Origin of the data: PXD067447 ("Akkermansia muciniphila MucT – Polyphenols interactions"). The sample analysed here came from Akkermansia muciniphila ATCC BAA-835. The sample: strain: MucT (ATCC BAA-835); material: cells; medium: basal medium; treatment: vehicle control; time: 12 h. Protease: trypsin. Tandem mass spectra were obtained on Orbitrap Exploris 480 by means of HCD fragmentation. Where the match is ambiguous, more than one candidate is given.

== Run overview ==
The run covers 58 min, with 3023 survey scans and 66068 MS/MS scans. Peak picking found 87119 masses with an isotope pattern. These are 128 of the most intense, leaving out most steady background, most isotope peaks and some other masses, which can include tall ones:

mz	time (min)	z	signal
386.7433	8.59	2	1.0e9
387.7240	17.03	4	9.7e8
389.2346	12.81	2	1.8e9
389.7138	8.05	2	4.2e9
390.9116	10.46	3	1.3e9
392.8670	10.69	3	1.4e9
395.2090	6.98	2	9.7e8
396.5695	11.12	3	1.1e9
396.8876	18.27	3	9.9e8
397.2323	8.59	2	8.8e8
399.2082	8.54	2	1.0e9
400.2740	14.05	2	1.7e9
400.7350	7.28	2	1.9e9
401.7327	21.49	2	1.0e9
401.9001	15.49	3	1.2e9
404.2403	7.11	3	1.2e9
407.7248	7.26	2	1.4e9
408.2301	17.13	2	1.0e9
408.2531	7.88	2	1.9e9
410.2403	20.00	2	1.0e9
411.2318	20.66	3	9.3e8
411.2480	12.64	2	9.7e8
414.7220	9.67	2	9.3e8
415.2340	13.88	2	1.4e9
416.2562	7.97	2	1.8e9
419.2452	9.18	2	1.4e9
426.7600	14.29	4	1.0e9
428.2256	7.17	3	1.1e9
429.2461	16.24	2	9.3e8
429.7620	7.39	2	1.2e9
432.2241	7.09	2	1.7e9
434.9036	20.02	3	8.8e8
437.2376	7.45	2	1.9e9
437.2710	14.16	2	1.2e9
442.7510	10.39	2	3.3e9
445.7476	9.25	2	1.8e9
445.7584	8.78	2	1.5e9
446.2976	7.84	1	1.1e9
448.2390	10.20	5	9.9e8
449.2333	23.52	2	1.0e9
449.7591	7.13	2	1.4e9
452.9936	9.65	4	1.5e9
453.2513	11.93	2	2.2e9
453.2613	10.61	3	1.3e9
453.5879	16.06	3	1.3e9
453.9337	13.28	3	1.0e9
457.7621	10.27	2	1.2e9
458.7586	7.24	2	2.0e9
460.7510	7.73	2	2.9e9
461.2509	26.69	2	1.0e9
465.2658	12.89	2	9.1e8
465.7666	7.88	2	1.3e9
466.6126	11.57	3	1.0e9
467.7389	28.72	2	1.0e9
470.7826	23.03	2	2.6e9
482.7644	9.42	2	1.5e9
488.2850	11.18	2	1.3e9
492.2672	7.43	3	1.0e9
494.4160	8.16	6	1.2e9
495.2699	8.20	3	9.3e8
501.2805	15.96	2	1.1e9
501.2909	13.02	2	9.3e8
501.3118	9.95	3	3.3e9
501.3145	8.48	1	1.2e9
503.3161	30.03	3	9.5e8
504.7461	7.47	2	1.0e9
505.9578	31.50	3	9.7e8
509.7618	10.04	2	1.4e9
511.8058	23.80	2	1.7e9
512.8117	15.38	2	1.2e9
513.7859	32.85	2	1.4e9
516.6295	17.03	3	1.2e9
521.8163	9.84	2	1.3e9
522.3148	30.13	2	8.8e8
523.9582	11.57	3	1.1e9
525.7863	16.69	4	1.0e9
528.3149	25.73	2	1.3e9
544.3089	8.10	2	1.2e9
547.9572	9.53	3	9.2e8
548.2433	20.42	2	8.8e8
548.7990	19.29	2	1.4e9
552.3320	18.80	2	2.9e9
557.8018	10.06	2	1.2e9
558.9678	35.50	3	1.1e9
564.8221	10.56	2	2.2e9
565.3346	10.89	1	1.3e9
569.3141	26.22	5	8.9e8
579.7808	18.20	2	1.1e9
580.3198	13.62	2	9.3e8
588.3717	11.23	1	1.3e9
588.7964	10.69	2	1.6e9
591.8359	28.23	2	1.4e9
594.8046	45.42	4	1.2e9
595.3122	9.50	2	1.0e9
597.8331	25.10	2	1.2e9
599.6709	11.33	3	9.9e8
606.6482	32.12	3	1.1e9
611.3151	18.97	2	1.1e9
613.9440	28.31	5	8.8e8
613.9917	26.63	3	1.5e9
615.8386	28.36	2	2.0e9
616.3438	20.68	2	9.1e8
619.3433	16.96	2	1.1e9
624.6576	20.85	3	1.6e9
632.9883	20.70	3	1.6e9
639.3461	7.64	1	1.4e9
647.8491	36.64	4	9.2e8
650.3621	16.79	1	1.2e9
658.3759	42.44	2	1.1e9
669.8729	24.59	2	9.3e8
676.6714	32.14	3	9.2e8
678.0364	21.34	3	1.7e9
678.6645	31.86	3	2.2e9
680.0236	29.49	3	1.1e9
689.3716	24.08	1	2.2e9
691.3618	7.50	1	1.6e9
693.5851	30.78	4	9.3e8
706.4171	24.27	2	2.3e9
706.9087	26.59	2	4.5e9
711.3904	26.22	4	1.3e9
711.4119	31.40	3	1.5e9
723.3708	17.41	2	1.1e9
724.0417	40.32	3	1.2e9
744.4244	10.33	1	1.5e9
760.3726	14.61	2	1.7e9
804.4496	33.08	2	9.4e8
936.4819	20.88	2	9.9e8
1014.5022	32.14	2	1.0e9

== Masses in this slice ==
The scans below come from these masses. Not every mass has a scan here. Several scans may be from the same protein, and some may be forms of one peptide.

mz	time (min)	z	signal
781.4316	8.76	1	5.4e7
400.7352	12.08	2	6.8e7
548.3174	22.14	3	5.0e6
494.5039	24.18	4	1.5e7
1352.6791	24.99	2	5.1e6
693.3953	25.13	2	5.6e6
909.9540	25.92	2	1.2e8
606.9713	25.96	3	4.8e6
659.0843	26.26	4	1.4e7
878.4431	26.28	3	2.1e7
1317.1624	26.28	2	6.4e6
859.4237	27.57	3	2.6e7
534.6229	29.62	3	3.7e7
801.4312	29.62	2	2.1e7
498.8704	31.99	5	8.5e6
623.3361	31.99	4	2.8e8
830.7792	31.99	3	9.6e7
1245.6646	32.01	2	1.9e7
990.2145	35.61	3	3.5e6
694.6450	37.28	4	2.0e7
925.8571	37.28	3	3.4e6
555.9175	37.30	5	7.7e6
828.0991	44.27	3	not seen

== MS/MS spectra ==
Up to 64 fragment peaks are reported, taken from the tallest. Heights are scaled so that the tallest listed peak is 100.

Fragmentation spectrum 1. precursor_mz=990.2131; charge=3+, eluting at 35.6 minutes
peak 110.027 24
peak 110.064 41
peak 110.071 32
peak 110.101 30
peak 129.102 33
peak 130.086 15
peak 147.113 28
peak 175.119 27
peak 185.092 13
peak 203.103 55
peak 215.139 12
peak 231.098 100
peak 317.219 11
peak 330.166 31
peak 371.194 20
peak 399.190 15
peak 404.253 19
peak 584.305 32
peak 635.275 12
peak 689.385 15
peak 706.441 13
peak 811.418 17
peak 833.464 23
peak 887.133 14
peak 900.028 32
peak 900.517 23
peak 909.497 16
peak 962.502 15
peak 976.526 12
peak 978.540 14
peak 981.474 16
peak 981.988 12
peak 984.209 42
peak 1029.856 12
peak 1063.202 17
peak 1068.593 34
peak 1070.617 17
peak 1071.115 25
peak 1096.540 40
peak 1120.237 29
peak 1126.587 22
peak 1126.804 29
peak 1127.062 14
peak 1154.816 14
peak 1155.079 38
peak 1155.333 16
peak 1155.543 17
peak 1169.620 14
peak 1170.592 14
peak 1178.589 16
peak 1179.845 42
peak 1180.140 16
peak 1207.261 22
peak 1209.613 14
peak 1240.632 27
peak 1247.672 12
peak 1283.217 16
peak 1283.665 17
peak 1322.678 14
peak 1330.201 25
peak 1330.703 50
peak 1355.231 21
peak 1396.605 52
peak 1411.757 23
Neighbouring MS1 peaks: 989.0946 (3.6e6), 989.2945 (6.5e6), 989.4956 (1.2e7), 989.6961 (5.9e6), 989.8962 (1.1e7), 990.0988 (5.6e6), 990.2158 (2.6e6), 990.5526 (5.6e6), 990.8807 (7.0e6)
Ion assignments: {"parent-H2O³⁺": 984.209, "b18²⁺": 1068.593, "y1-H2O": 129.102, "y16²⁺": 900.028, "y1": 147.113, "y19²⁺ isotope": 1071.115, "y8": 833.464, "b25²⁺": 1411.757, "b24²⁺": 1355.231, "b3": 371.194, "y4": 404.253, "y19²⁺": 1070.617, "y24³⁺": 909.497, "y1-NH3": 130.086, "b10": 1170.592, "a2": 215.139, "b21²⁺": 1247.672, "y3": 317.219}
Hits: {"LEQLTEDLLDRTRKPVLDC[+71.0371]IAASGLK": 0.40}

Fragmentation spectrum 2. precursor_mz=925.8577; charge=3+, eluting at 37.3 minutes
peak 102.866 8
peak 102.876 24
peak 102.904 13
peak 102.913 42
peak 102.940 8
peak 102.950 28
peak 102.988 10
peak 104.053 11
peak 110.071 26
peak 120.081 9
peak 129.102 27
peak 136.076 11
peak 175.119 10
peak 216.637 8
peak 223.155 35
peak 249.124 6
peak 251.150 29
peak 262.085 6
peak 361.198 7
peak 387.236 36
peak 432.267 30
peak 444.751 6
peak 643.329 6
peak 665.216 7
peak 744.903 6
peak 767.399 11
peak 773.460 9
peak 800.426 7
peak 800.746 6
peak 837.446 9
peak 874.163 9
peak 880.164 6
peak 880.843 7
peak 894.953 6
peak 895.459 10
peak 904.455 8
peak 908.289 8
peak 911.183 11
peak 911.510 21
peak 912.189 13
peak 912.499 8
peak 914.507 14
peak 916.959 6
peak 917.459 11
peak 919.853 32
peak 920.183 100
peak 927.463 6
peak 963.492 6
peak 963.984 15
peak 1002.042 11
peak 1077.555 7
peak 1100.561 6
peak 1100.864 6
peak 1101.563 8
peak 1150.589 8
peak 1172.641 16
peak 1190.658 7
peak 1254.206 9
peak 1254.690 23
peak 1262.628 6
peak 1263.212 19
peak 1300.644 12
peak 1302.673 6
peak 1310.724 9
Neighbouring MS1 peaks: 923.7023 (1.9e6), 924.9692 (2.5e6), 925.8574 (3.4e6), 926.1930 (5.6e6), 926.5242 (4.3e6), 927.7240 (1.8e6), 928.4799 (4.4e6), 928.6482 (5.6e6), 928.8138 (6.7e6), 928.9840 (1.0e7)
Ion assignments: {"parent-NH3³⁺": 920.183, "y6²⁺": 387.236, "a2": 223.155, "parent-H2O³⁺": 919.853, "y3": 432.267, "b2": 251.150, "immonium H": 110.071, "y21-NH3²⁺": 1254.690, "y21²⁺": 1263.212, "b20²⁺": 1172.641, "b17²⁺": 1002.042, "y1": 175.119, "y21-H2O²⁺": 1254.206, "y6": 773.460, "y22-H2O²⁺": 1310.724, "y3²⁺": 216.637, "y9-NH3": 1101.563, "b3-H2O": 361.198, "y20-NH3²⁺": 1190.658, "y9-H2O": 1100.561, "y7²⁺": 444.751, "y22³⁺": 880.164}
Hits: {"HIQLTLSRPKLEQLTEDLLDRTR": 0.60}

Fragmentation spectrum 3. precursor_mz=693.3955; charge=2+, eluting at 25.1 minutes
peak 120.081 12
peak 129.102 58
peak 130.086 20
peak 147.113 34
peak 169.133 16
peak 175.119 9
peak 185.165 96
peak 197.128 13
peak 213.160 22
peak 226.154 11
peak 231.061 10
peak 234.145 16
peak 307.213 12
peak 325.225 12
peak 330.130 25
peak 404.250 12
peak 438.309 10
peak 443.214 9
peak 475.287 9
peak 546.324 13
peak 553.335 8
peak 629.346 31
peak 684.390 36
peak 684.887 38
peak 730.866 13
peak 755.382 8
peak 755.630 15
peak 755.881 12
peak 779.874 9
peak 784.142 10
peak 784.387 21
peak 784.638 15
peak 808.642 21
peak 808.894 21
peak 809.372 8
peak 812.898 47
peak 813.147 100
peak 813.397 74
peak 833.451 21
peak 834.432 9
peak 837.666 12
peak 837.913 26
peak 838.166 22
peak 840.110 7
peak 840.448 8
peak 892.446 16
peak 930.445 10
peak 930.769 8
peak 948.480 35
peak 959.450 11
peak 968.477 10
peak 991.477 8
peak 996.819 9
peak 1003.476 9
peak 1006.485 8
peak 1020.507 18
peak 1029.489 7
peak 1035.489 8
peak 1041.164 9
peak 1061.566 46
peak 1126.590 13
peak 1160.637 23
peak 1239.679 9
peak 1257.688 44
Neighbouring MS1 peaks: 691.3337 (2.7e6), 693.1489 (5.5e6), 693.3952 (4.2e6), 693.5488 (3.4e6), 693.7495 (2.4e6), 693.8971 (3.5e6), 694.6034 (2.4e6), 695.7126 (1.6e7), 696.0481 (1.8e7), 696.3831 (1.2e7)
Ion assignments: {"y1-H2O": 129.102, "y10": 1061.566, "y12": 1257.688, "parent-NH3²⁺": 684.887, "parent-H2O²⁺": 684.390, "y9": 948.480, "y1": 147.113, "y12²⁺": 629.346, "y11": 1160.637, "y8": 833.451, "y1-NH3": 130.086, "b11": 1126.590, "y6": 546.324, "b3": 325.225, "b3-H2O": 307.213, "y4": 404.250, "b2": 226.154, "b4": 438.309, "b12": 1239.679, "y5": 475.287, "b5": 553.335}
Hits: {"KPVLDC[+71.0371]IAASGLK": 0.75}

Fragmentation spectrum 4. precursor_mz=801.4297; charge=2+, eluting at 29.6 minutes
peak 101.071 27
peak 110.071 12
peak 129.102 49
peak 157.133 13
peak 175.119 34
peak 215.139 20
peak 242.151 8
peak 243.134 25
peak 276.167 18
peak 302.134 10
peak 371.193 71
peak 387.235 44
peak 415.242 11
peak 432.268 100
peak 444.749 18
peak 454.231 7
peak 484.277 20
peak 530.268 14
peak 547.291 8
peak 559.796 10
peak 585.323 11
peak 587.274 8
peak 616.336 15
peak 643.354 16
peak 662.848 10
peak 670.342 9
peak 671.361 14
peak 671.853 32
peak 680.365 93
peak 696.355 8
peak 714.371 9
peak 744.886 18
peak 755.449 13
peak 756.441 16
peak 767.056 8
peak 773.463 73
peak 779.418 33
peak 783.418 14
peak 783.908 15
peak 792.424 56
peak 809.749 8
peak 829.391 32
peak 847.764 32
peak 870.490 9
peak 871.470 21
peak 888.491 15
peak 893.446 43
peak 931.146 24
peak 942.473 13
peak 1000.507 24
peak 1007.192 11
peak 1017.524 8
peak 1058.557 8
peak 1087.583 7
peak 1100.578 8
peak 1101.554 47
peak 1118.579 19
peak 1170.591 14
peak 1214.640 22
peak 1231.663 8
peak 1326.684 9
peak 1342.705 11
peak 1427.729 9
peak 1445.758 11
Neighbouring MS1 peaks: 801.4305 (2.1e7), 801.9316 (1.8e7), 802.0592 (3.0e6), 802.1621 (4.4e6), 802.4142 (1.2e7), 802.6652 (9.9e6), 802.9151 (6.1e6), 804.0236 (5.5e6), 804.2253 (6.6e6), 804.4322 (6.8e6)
Ion assignments: {"y3": 432.268, "y11²⁺": 680.365, "y6": 773.463, "b3": 371.193, "parent-H2O²⁺": 792.424, "y9-NH3": 1101.554, "y6²⁺": 387.235, "y1": 175.119, "b7": 829.391, "y11-NH3²⁺": 671.853, "immonium Q": 101.071, "b2": 243.134, "y8-NH3": 1000.507, "y10-NH3": 1214.640, "y7-NH3": 871.470, "a2": 215.139, "b4": 484.277, "y9": 1118.579, "y2": 276.167, "y12²⁺": 744.886, "y7²⁺": 444.749, "y6-NH3": 756.441, "y5-NH3": 643.354, "y7": 888.491, "y10²⁺": 616.336, "y4-NH3": 530.268, "y11-H2O²⁺": 671.361, "b10": 1170.591, "y6-H2O": 755.449, "b8": 942.473, "b5": 585.323, "y11-NH3": 1342.705, "y3-NH3": 415.242, "y9²⁺": 559.796, "b12": 1427.729, "b11": 1326.684, "b6": 714.371, "y9-H2O": 1100.578, "y10": 1231.663, "y8": 1017.524, "b6-H2O": 696.355, "y4": 547.291, "internal QL": 242.151}
Hits: {"LEQLTEDLLDRTR": 0.99}

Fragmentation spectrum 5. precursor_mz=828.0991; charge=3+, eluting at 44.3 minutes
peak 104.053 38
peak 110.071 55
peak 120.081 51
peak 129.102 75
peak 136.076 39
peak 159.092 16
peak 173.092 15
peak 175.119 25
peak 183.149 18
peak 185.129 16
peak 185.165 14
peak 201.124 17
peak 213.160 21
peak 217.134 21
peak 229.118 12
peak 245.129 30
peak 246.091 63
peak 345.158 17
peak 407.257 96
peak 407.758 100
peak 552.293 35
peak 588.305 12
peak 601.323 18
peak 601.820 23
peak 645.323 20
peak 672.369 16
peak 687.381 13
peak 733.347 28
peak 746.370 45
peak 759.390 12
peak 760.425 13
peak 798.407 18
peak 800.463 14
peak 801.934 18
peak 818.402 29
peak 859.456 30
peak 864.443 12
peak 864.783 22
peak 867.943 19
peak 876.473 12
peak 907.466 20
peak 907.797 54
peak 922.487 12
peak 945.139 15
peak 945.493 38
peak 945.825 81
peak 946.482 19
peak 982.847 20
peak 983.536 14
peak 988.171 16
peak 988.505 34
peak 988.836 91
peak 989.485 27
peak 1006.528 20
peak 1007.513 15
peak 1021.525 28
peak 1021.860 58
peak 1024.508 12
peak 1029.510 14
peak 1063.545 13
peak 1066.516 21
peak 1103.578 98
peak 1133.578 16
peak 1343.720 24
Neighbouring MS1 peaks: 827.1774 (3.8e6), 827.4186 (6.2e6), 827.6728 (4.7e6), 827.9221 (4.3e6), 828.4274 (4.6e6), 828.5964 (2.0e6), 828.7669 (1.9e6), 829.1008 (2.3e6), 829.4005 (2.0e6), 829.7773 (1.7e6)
Ion assignments: {"y11": 1103.578, "y1-H2O": 129.102, "immonium F": 120.081, "y8": 746.370, "immonium Y": 136.076, "y11²⁺": 552.293, "y10-H2O": 988.505, "y9": 859.456, "b10": 1066.516, "y7": 645.323, "y10": 1006.528, "y18-H2O²⁺": 946.482, "b2": 185.129}
Hits: {"IALSSTQSYDISLPFITADASGPK": 0.90}

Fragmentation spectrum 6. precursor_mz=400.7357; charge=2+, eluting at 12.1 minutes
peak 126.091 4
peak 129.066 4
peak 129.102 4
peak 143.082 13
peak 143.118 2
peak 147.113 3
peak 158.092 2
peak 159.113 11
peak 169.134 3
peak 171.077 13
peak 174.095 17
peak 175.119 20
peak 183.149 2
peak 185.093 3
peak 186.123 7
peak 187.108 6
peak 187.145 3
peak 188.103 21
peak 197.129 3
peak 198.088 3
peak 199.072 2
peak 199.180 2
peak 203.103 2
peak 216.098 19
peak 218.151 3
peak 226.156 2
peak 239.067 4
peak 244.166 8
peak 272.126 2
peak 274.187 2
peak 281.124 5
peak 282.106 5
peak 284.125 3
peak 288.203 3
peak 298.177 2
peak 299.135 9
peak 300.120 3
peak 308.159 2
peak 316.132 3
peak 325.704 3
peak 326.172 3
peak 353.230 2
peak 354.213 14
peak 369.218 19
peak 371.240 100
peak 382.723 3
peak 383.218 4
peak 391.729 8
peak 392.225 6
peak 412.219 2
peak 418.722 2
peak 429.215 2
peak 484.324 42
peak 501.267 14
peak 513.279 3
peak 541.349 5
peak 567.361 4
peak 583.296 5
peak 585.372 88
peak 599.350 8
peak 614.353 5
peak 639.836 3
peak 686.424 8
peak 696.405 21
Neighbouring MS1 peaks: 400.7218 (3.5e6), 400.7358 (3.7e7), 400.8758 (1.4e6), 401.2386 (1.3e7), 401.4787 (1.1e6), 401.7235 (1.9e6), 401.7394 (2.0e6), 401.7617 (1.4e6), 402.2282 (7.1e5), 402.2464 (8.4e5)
Ion assignments: {"y3": 371.240, "y5": 585.372, "y4": 484.324, "a2": 188.103, "y1": 175.119, "b2": 216.098, "y3-NH3": 354.213, "b3-H2O": 299.135, "parent-H2O²⁺": 391.729, "y6": 686.424, "parent-NH3²⁺": 392.225, "y5-H2O": 567.361, "internal PV-CO": 169.134, "b3-NH3": 300.120, "internal PV": 197.129, "b2-H2O": 198.088, "internal TT-H2O": 185.093, "b2-NH3": 199.072, "b4-H2O": 412.219, "internal TT": 203.103, "y1-NH3": 158.092, "y2": 274.187, "y3-H2O": 353.230}
Hits: {"NTTIPVR": 0.99}

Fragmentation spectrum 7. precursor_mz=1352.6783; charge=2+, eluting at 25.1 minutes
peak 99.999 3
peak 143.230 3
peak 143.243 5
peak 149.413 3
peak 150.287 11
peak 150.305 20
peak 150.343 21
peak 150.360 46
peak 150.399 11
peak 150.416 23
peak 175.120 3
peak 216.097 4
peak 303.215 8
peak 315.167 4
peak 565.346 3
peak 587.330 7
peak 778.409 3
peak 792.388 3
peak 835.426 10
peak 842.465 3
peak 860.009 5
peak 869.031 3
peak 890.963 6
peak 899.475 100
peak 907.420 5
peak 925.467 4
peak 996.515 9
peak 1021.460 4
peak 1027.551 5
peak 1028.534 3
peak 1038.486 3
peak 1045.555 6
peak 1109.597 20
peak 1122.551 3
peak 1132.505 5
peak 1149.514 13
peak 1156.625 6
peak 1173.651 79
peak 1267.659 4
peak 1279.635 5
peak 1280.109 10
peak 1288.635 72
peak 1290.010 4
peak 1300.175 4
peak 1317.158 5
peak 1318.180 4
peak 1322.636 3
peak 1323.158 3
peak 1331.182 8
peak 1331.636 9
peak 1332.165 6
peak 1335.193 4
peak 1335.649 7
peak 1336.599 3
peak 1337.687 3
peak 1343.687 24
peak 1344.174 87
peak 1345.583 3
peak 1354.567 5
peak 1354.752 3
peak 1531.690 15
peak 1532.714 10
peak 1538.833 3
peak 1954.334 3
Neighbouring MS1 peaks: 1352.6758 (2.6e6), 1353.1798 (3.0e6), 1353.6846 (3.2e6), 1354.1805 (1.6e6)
Ion assignments: {"y15²⁺": 899.475, "parent-NH3²⁺": 1344.174, "y9": 1173.651, "parent-H2O²⁺": 1343.687, "b15": 1531.690, "b11": 1149.514, "y2": 303.215, "y15-NH3²⁺": 890.963, "y9-NH3": 1156.625, "b23²⁺": 1279.635, "b11-NH3": 1132.505, "b9": 907.420, "b3": 315.167, "b10": 1021.460, "y23-H2O²⁺": 1300.175, "b2": 216.097, "y14²⁺": 842.465, "b8": 792.388, "y13-NH3": 1538.833, "y13²⁺": 778.409}
Hits: {"SQVFSTAADNQPAVDIRIC[+71.0371]QGERK": 0.35}

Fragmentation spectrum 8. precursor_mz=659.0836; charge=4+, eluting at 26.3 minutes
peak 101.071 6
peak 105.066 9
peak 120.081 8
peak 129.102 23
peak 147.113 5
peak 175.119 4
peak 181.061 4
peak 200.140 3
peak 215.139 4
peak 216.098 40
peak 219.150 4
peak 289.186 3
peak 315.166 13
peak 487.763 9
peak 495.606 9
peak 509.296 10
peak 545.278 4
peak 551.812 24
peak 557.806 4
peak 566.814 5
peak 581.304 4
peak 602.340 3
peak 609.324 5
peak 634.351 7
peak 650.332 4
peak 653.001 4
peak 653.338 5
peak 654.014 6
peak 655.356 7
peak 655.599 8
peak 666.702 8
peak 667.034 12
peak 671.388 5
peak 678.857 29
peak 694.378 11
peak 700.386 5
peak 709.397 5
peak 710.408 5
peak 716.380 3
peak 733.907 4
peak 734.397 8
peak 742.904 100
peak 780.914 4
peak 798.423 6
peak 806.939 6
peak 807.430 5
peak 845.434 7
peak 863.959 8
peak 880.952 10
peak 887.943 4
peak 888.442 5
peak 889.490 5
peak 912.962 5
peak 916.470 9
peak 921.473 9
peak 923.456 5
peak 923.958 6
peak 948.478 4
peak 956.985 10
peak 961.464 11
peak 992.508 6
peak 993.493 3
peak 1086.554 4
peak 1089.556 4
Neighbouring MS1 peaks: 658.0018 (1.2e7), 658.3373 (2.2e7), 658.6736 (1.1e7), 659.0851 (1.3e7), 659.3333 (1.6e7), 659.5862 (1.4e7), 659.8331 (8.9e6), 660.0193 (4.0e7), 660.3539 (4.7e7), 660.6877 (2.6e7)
Ion assignments: {"y13²⁺": 742.904, "b2": 216.098, "y9²⁺": 551.812, "y1-H2O": 129.102, "b3": 315.166, "y12²⁺": 694.378, "y17²⁺": 956.985, "y13³⁺": 495.606, "y16²⁺": 921.473, "y15²⁺": 863.959, "immonium F": 120.081, "y13-NH3²⁺": 734.397, "y14-NH3²⁺": 798.423, "immonium Q": 101.071, "y14²⁺": 806.939, "y18²⁺": 992.508, "y1": 147.113, "y10²⁺": 609.324, "y16-NH3²⁺": 912.962, "y20²⁺": 1086.554, "y13-H2O²⁺": 733.907, "b18-H2O²⁺": 948.478}
Hits: {"SQVFSTAADNQPAVDIRICQGERK": 0.99}
Likely also present: RIESGKFAKDWLEEAAK (3+, m/z 660.02): y3 289.186, b6 671.388, b8 889.490, y8 961.464, y9 1089.556

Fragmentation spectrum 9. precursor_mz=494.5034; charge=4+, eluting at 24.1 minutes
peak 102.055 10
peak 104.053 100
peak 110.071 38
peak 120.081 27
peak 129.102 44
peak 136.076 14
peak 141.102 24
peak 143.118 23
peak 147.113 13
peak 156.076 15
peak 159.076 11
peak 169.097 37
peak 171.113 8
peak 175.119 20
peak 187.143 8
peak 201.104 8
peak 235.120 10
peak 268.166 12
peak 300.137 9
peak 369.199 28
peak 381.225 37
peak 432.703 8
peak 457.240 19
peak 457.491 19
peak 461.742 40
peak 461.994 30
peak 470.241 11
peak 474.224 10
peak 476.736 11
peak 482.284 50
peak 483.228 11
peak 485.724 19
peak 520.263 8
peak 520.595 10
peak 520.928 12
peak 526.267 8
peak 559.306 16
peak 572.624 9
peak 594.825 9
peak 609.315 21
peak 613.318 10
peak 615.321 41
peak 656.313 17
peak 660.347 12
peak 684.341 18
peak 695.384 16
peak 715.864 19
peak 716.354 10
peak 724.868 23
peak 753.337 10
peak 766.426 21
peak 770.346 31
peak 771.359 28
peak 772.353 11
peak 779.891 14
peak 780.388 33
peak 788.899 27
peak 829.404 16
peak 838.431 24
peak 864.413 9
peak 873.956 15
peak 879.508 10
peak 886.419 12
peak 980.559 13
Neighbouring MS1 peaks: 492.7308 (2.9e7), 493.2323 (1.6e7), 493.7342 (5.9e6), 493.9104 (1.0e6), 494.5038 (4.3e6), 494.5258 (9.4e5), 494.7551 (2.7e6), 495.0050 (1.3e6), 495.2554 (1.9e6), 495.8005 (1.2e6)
Ion assignments: {"immonium M": 104.053, "y1-H2O": 129.102, "y17³⁺": 615.321, "y17⁴⁺": 461.742, "immonium H": 110.071, "internal PA": 169.097, "y3": 381.225, "y14-NH3²⁺": 780.388, "y17⁴⁺ isotope": 461.994, "y14²⁺": 788.899, "y15²⁺": 838.431, "internal PA-CO": 141.102, "y13²⁺": 724.868, "internal AV-CO": 143.118, "y7": 766.426, "y13-H2O²⁺": 715.864, "b6": 656.313, "y6": 695.384, "y10²⁺": 559.306, "y16²⁺": 873.956, "y14-H2O²⁺": 779.891, "y1": 147.113, "y9": 980.559, "internal PAV": 268.166, "y12²⁺": 660.347, "y8": 879.508, "internal PH": 235.120, "immonium E": 102.055, "y13-NH3²⁺": 716.354, "y11²⁺": 594.825, "b3": 300.137, "internal AV": 171.113, "y14³⁺": 526.267, "a2": 201.104}
Hits: {"MPAVQEMAHTLAGKEPHK": 0.99}

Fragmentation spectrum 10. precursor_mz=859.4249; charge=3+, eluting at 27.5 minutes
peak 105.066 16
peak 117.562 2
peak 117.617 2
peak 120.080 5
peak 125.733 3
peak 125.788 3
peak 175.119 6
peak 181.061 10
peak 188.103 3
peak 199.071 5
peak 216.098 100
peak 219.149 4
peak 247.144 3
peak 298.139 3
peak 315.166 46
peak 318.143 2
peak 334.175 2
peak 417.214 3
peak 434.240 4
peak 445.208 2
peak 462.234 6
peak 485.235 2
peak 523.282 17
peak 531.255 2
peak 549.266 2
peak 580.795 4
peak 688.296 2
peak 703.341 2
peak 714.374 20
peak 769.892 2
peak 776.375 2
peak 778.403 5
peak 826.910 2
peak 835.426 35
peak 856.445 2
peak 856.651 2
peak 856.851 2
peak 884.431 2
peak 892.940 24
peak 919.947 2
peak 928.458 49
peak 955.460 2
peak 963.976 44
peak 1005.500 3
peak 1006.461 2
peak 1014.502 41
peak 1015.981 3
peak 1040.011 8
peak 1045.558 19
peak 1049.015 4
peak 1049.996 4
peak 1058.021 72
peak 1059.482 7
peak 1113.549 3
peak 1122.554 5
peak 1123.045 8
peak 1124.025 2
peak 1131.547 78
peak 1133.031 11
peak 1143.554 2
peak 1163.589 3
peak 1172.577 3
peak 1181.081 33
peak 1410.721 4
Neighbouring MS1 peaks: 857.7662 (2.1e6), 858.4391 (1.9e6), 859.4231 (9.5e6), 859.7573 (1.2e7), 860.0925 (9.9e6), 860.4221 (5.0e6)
Against scan 8, this peptide measures about 57.05 Da lighter. Shared peaks include scan 8's b2 and b3. Moved by the same mass, divided by the ion's charge: scan 8's y9²⁺ to 523.282 (y8²⁺ here), y10²⁺ to 580.795 (y9²⁺ here), y13²⁺ to 714.374 (y12²⁺ here), y14²⁺ to 778.403 (y13²⁺ here), y15²⁺ to 835.426 (y14²⁺ here).
Ion assignments: {"b2": 216.098, "y20²⁺": 1131.547, "y19²⁺": 1058.021, "y16²⁺": 928.458, "b3": 315.166, "y17²⁺": 963.976, "y18²⁺": 1014.502, "y14²⁺": 835.426, "y21²⁺": 1181.081, "y15²⁺": 892.940, "y12²⁺": 714.374, "y8": 1045.558, "y8²⁺": 523.282, "y20-NH3²⁺": 1123.045, "b4": 462.234, "y1": 175.119, "b2-NH3": 199.071, "y13²⁺": 778.403, "immonium F": 120.080, "y20-H2O²⁺": 1122.554, "y9²⁺": 580.795, "y19-H2O²⁺": 1049.015, "internal VF-CO": 219.149, "a4": 434.240, "y12-NH3": 1410.721, "internal VF": 247.144, "y21-NH3²⁺": 1172.577, "b3-NH3": 298.139, "a2": 188.103, "y18-H2O²⁺": 1005.500, "y16-NH3²⁺": 919.947, "y17-NH3²⁺": 955.460, "y14-NH3²⁺": 826.910, "y15-NH3²⁺": 884.431, "internal VFS": 334.175, "b4-NH3": 445.208, "y6": 776.375, "y13-NH3²⁺": 769.892, "b7-H2O": 703.341, "y9-NH3": 1143.554, "b5": 549.266, "b5-H2O": 531.255}
Hits: {"SQVFSTAADNQPAVDIRIC[+71.0371]QGER": 0.70}

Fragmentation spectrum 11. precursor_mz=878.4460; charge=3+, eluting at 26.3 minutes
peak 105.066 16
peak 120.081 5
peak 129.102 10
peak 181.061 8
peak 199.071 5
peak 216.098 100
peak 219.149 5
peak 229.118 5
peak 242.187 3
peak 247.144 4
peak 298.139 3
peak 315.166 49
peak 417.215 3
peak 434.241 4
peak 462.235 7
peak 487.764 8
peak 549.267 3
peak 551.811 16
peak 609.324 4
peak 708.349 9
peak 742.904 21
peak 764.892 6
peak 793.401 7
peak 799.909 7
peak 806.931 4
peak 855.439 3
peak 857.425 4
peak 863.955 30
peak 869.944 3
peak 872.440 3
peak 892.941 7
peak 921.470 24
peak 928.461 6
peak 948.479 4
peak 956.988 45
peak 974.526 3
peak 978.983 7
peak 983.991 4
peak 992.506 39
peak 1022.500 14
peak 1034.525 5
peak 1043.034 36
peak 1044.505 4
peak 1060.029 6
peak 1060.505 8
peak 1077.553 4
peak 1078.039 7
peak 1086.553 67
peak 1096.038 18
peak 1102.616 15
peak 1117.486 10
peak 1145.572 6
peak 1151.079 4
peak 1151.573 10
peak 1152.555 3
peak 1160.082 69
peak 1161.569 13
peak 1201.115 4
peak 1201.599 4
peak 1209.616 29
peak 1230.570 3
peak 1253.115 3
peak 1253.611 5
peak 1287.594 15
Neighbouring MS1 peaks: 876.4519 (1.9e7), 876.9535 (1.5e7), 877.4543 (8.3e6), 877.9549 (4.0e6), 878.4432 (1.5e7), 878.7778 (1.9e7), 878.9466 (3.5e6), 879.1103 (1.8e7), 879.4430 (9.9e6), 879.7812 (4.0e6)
The same neutral mass as scan 8, in a different charge state and at about the same time. Recurring here: that scan's y10²⁺, y13²⁺, y14²⁺, y15²⁺, y16²⁺, y17²⁺, y18²⁺ and y20²⁺.
Ion assignments: {"b2": 216.098, "y21²⁺": 1160.082, "y20²⁺": 1086.553, "b3": 315.166, "y17²⁺": 956.988, "y18²⁺": 992.506, "y19²⁺": 1043.034, "y15²⁺": 863.955, "y22²⁺": 1209.616, "y16²⁺": 921.470, "y13²⁺": 742.904, "y9²⁺": 551.811, "y9": 1102.616, "y1-H2O": 129.102, "y21-NH3²⁺": 1151.573, "y20-NH3²⁺": 1078.039, "b4": 462.235, "b2-NH3": 199.071, "internal DI": 229.118, "y19-NH3²⁺": 1034.525, "internal VF-CO": 219.149, "immonium F": 120.081, "y21-H2O²⁺": 1151.079, "y10²⁺": 609.324, "y14²⁺": 806.931, "a4": 434.241, "b18-H2O²⁺": 948.479, "internal VF": 247.144, "y18-NH3²⁺": 983.991, "b3-NH3": 298.139, "y7²⁺": 417.215, "b5": 549.267, "parent-H2O³⁺": 872.440, "y15-NH3²⁺": 855.439}
Hits: {"SQVFSTAADNQPAVDIRICQGERK": 0.99}

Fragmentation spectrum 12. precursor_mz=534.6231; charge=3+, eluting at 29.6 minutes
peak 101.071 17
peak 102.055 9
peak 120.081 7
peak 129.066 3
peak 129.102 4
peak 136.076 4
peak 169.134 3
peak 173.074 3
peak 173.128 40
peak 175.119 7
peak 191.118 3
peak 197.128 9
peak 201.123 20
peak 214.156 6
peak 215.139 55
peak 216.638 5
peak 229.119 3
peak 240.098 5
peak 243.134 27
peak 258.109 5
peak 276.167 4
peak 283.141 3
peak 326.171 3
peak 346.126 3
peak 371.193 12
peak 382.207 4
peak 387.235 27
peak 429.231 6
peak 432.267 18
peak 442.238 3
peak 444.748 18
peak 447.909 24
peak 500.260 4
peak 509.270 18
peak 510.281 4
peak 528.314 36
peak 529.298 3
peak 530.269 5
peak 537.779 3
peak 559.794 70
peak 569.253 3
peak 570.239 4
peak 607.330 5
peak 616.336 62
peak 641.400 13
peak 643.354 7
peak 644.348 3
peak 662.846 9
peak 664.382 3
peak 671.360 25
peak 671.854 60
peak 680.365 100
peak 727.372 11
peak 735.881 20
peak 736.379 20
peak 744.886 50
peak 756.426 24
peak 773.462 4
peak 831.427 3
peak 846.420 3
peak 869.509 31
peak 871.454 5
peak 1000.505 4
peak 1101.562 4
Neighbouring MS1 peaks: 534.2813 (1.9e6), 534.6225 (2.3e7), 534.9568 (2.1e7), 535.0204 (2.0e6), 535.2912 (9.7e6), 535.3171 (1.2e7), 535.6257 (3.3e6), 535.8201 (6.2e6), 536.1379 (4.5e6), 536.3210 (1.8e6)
The same neutral mass as scan 4, in a different charge state and at about the same time. The peaks in common include scan 4's y3, y6, y6²⁺, y7²⁺, y9²⁺, y10²⁺, y11²⁺ and y12²⁺.
Ion assignments: {"y11²⁺": 680.365, "y9²⁺": 559.794, "y10²⁺": 616.336, "y11-NH3²⁺": 671.854, "a2": 215.139, "y12²⁺": 744.886, "b2": 243.134, "y6²⁺": 387.235, "y11-H2O²⁺": 671.360, "y12-NH3²⁺": 736.379, "y12-H2O²⁺": 735.881, "y8²⁺": 509.270, "y7²⁺": 444.748, "y3": 432.267, "immonium Q": 101.071, "b3": 371.193, "immonium E": 102.055, "y1": 175.119, "y5-NH3": 643.354, "y4-NH3": 530.269, "internal EQ-H2O": 240.098, "y3²⁺": 216.638, "y10-H2O²⁺": 607.330, "internal EQ": 258.109, "y9-NH3": 1101.562, "y6": 773.462, "y8-NH3": 1000.505, "y8-H2O²⁺": 500.260, "y2": 276.167, "internal TED": 346.126, "internal DL": 229.119}
Hits: {"LEQLTEDLLDRTR": 0.99}
Likely also present: SILDIPANVK (2+, m/z 535.32): b2 201.123, y5 528.314, y6 641.400, y7 756.426, y8 869.509

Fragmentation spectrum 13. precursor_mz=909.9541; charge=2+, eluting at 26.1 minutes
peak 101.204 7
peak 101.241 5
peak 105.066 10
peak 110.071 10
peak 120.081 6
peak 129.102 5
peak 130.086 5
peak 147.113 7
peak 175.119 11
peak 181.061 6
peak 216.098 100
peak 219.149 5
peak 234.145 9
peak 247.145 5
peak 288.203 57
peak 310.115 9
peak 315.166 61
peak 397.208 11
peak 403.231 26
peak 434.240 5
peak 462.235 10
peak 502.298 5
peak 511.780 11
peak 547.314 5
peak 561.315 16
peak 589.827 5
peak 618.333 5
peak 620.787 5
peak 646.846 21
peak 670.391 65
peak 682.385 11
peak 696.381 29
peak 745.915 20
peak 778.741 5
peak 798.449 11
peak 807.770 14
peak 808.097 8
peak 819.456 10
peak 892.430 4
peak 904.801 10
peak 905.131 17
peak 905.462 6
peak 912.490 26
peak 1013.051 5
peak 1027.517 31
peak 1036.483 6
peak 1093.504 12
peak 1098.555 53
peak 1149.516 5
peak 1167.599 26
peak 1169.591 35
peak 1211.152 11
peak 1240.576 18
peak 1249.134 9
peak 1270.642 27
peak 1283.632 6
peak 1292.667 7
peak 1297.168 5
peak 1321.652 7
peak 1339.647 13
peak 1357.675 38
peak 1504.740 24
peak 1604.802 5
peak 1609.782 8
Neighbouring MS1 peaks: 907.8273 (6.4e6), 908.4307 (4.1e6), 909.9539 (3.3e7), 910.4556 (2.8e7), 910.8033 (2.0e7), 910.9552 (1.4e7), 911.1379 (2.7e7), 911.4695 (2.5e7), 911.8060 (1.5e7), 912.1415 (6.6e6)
Against scan 11, the neutral mass is about 814.42 Da lighter. Recurring here: that scan's b2, b3 and b4.
Ion assignments: {"b2": 216.098, "y6": 670.391, "b3": 315.166, "y2": 288.203, "y10": 1098.555, "y13": 1357.675, "y11": 1169.591, "y9": 1027.517, "y12": 1270.642, "y3": 403.231, "y8": 912.490, "y14": 1504.740, "y1": 175.119, "y7": 798.449, "b4": 462.235, "immonium F": 120.081, "a4": 434.240, "internal VF-CO": 219.149, "internal VF": 247.145, "y4": 502.298, "b11": 1149.516}
Hits: {"SQVFSTAADNQPAVDIR": 0.99}

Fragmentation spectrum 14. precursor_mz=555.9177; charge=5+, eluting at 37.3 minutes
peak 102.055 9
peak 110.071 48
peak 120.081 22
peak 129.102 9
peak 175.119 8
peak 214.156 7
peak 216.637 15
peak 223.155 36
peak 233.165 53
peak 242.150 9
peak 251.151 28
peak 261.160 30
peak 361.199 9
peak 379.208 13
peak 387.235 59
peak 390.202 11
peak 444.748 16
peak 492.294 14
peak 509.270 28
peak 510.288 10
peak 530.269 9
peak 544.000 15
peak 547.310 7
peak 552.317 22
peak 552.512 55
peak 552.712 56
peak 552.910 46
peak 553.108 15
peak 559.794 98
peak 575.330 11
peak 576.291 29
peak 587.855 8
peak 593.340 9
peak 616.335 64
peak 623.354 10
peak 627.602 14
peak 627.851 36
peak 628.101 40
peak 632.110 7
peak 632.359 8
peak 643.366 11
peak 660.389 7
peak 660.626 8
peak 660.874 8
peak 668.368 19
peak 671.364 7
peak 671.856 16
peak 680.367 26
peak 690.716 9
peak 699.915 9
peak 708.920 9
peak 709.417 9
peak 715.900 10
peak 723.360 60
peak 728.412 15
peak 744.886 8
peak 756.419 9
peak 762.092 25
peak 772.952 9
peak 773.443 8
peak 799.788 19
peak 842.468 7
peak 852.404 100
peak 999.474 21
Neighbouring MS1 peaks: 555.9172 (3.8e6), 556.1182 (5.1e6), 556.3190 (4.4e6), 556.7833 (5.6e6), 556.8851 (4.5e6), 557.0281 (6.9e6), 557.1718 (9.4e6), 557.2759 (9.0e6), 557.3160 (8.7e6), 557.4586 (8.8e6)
Compared with scan 12, this peptide measures about 1173.70 Da heavier. Recurring here: that scan's y3²⁺, y6²⁺, y7²⁺, y8²⁺, y9²⁺, y10²⁺, y11²⁺ and y12²⁺.
Ion assignments: {"y9²⁺": 559.794, "y10²⁺": 616.335, "y6²⁺": 387.235, "parent-NH3⁵⁺ isotope": 552.712, "parent-NH3⁵⁺": 552.512, "immonium H": 110.071, "parent-NH3⁵⁺ 2nd isotope": 552.910, "a2": 223.155, "y8²⁺": 509.270, "b2": 251.151, "y11²⁺": 680.367, "y19³⁺": 762.092, "parent-H2O⁵⁺": 552.317, "b17³⁺": 668.368, "y20³⁺": 799.788, "y11-NH3²⁺": 671.856, "y7²⁺": 444.748, "y3²⁺": 216.637, "parent-NH3⁵⁺ 3rd isotope": 553.108, "y18³⁺": 728.412, "b4": 492.294, "b3": 379.208, "b5-H2O": 575.330, "b12²⁺ isotope": 709.417, "y17³⁺": 690.716, "y4-NH3": 530.269, "b3-H2O": 361.199, "b13²⁺": 772.952, "b5": 593.340, "b12-H2O²⁺": 699.915, "immonium E": 102.055, "internal IQ": 242.150, "b12²⁺": 708.920, "y12²⁺": 744.886, "y1": 175.119, "b10²⁺": 587.855, "y21³⁺": 842.468, "internal IQ-CO": 214.156, "y11-H2O²⁺": 671.364}
Hits: {"HIQLTLSRPKLEQLTEDLLDRTR": 0.99}

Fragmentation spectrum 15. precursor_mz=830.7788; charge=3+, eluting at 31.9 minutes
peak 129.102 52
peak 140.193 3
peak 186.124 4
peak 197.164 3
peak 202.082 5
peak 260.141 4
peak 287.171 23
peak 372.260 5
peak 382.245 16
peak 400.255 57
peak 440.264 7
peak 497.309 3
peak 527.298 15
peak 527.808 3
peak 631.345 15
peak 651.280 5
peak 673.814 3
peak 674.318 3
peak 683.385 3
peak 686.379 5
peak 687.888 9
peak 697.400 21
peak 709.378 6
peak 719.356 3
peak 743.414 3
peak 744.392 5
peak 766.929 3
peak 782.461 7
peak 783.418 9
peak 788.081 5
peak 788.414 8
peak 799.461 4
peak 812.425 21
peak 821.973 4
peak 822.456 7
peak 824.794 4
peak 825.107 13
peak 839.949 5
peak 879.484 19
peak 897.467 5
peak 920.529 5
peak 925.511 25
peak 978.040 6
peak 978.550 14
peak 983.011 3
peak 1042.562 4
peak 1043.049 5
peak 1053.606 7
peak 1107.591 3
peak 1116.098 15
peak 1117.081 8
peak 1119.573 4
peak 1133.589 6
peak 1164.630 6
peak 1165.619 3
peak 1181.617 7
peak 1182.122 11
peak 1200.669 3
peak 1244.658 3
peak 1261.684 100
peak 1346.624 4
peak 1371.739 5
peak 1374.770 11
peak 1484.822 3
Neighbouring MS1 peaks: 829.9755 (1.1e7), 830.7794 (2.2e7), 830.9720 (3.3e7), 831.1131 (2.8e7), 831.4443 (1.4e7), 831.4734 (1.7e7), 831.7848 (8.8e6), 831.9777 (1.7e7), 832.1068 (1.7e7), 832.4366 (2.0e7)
Ion assignments: {"y9": 925.511, "y7": 697.400, "y8": 812.425, "y5": 527.298, "y20²⁺": 1116.098, "parent-NH3³⁺": 825.107, "y21²⁺ isotope": 1182.122, "b13²⁺": 783.418, "y21³⁺ isotope": 788.414, "y21²⁺": 1181.617, "y10": 1053.606, "y4": 440.264, "y18²⁺": 978.040, "b14²⁺": 839.949, "y13": 1371.739, "b5": 651.280, "y13²⁺": 686.379, "y17²⁺": 920.529, "b15²⁺": 897.467, "y21³⁺": 788.081, "y19²⁺": 1042.562, "b9": 1119.573, "y15²⁺": 799.461, "b2": 260.141, "b12²⁺": 719.356, "y20-NH3²⁺": 1107.591, "y14": 1484.822, "y11": 1200.669}
Hits: {"KMFEDNKLLGNFKLDGISPAPR": 0.99}
Likely also present: TGKLPWVGIGWYRK (2+, m/z 830.97): b3 287.171, b4 400.255, b5 497.309, b6 683.385, y5 709.378, b7 782.461, y7 879.484, y8 978.550, y9 1164.630, y10 1261.684, y11 1374.770

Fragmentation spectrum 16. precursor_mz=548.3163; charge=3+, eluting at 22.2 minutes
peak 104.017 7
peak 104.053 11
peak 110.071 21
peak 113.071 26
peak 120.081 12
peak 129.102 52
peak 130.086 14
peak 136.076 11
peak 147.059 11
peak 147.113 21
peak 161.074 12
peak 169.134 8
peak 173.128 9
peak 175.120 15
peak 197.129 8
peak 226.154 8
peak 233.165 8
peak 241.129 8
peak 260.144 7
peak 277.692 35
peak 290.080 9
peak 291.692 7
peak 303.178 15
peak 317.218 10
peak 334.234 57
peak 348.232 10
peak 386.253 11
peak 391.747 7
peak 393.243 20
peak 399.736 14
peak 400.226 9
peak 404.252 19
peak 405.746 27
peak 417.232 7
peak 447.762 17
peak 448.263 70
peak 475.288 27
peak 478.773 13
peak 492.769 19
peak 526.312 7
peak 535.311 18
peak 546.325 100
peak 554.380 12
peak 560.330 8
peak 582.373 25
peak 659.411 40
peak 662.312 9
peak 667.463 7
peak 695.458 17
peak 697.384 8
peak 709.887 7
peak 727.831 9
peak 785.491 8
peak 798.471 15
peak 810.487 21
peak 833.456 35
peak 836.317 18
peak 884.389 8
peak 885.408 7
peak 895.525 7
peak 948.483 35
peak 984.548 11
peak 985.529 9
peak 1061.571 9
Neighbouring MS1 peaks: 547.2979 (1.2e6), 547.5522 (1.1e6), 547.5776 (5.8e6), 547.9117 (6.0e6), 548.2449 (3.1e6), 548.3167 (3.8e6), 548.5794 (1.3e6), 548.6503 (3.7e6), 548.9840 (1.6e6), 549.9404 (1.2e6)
Ion assignments: {"y6": 546.325, "y1-H2O": 129.102, "y7": 659.411, "y8": 833.456, "y9": 948.483, "b7²⁺": 405.746, "y5": 475.288, "b5": 582.373, "b7": 810.487, "y1": 147.113, "y4": 404.252, "b8²⁺": 492.769, "b6": 695.458, "y1-NH3": 130.086, "a5": 554.380, "b3": 386.253, "b6²⁺": 348.232, "y3": 317.218, "y10": 1061.571, "internal DC[+71.0371]": 290.080, "b2-NH3": 241.129, "internal KP": 226.154, "internal PV-CO": 169.134, "internal PV": 197.129, "y8²⁺": 417.232, "a6": 667.463, "b5²⁺": 291.692}
Hits: {"TRKPVLDC[+71.0371]IAASGLK": 0.90}

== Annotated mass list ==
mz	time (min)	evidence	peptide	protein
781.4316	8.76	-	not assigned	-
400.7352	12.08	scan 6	NTTIPVR	dnaK
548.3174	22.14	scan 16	TRKPVLDC[+71.0371]IAASGLK	dnaK
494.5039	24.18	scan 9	MPAVQEMAHTLAGKEPHK	dnaK
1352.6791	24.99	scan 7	SQVFSTAADNQPAVDIRIC[+71.0371]QGERK (only a guess)	dnaK, if the peptide is right
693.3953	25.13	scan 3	KPVLDC[+71.0371]IAASGLK (uncertain)	dnaK, if the peptide is right
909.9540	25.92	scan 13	SQVFSTAADNQPAVDIR	dnaK
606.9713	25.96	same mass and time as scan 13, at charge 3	SQVFSTAADNQPAVDIR	dnaK
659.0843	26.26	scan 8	SQVFSTAADNQPAVDIRICQGERK	dnaK
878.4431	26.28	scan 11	SQVFSTAADNQPAVDIRICQGERK	dnaK
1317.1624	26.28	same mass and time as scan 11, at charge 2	SQVFSTAADNQPAVDIRICQGERK	dnaK
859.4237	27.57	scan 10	SQVFSTAADNQPAVDIRIC[+71.0371]QGER (uncertain)	dnaK, if the peptide is right
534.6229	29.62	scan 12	LEQLTEDLLDRTR	dnaK
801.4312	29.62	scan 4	LEQLTEDLLDRTR	dnaK
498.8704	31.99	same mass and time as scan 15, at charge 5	KMFEDNKLLGNFKLDGISPAPR	dnaK
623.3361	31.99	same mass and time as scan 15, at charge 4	KMFEDNKLLGNFKLDGISPAPR	dnaK
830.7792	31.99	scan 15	KMFEDNKLLGNFKLDGISPAPR	dnaK
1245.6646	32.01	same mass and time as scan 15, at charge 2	KMFEDNKLLGNFKLDGISPAPR	dnaK
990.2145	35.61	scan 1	LEQLTEDLLDRTRKPVLDC[+71.0371]IAASGLK (only a guess)	dnaK, if the peptide is right
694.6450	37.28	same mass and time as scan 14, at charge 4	HIQLTLSRPKLEQLTEDLLDRTR	dnaK
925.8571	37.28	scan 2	HIQLTLSRPKLEQLTEDLLDRTR (uncertain)	dnaK, if the peptide is right
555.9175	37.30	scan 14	HIQLTLSRPKLEQLTEDLLDRTR	dnaK
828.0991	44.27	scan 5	IALSSTQSYDISLPFITADASGPK	dnaK

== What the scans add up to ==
- Scans 4, 5, 6, 8, 9, 11, 12, 13, 14, 15 and 16: 9 peptides of Chaperone protein DnaK (dnaK, B2UKV6). These scans cover residues 268-327, 343-360, 412-418 and 420-464 of its 642 residues. Scans 1, 2, 3, 7 and 10 may belong here too.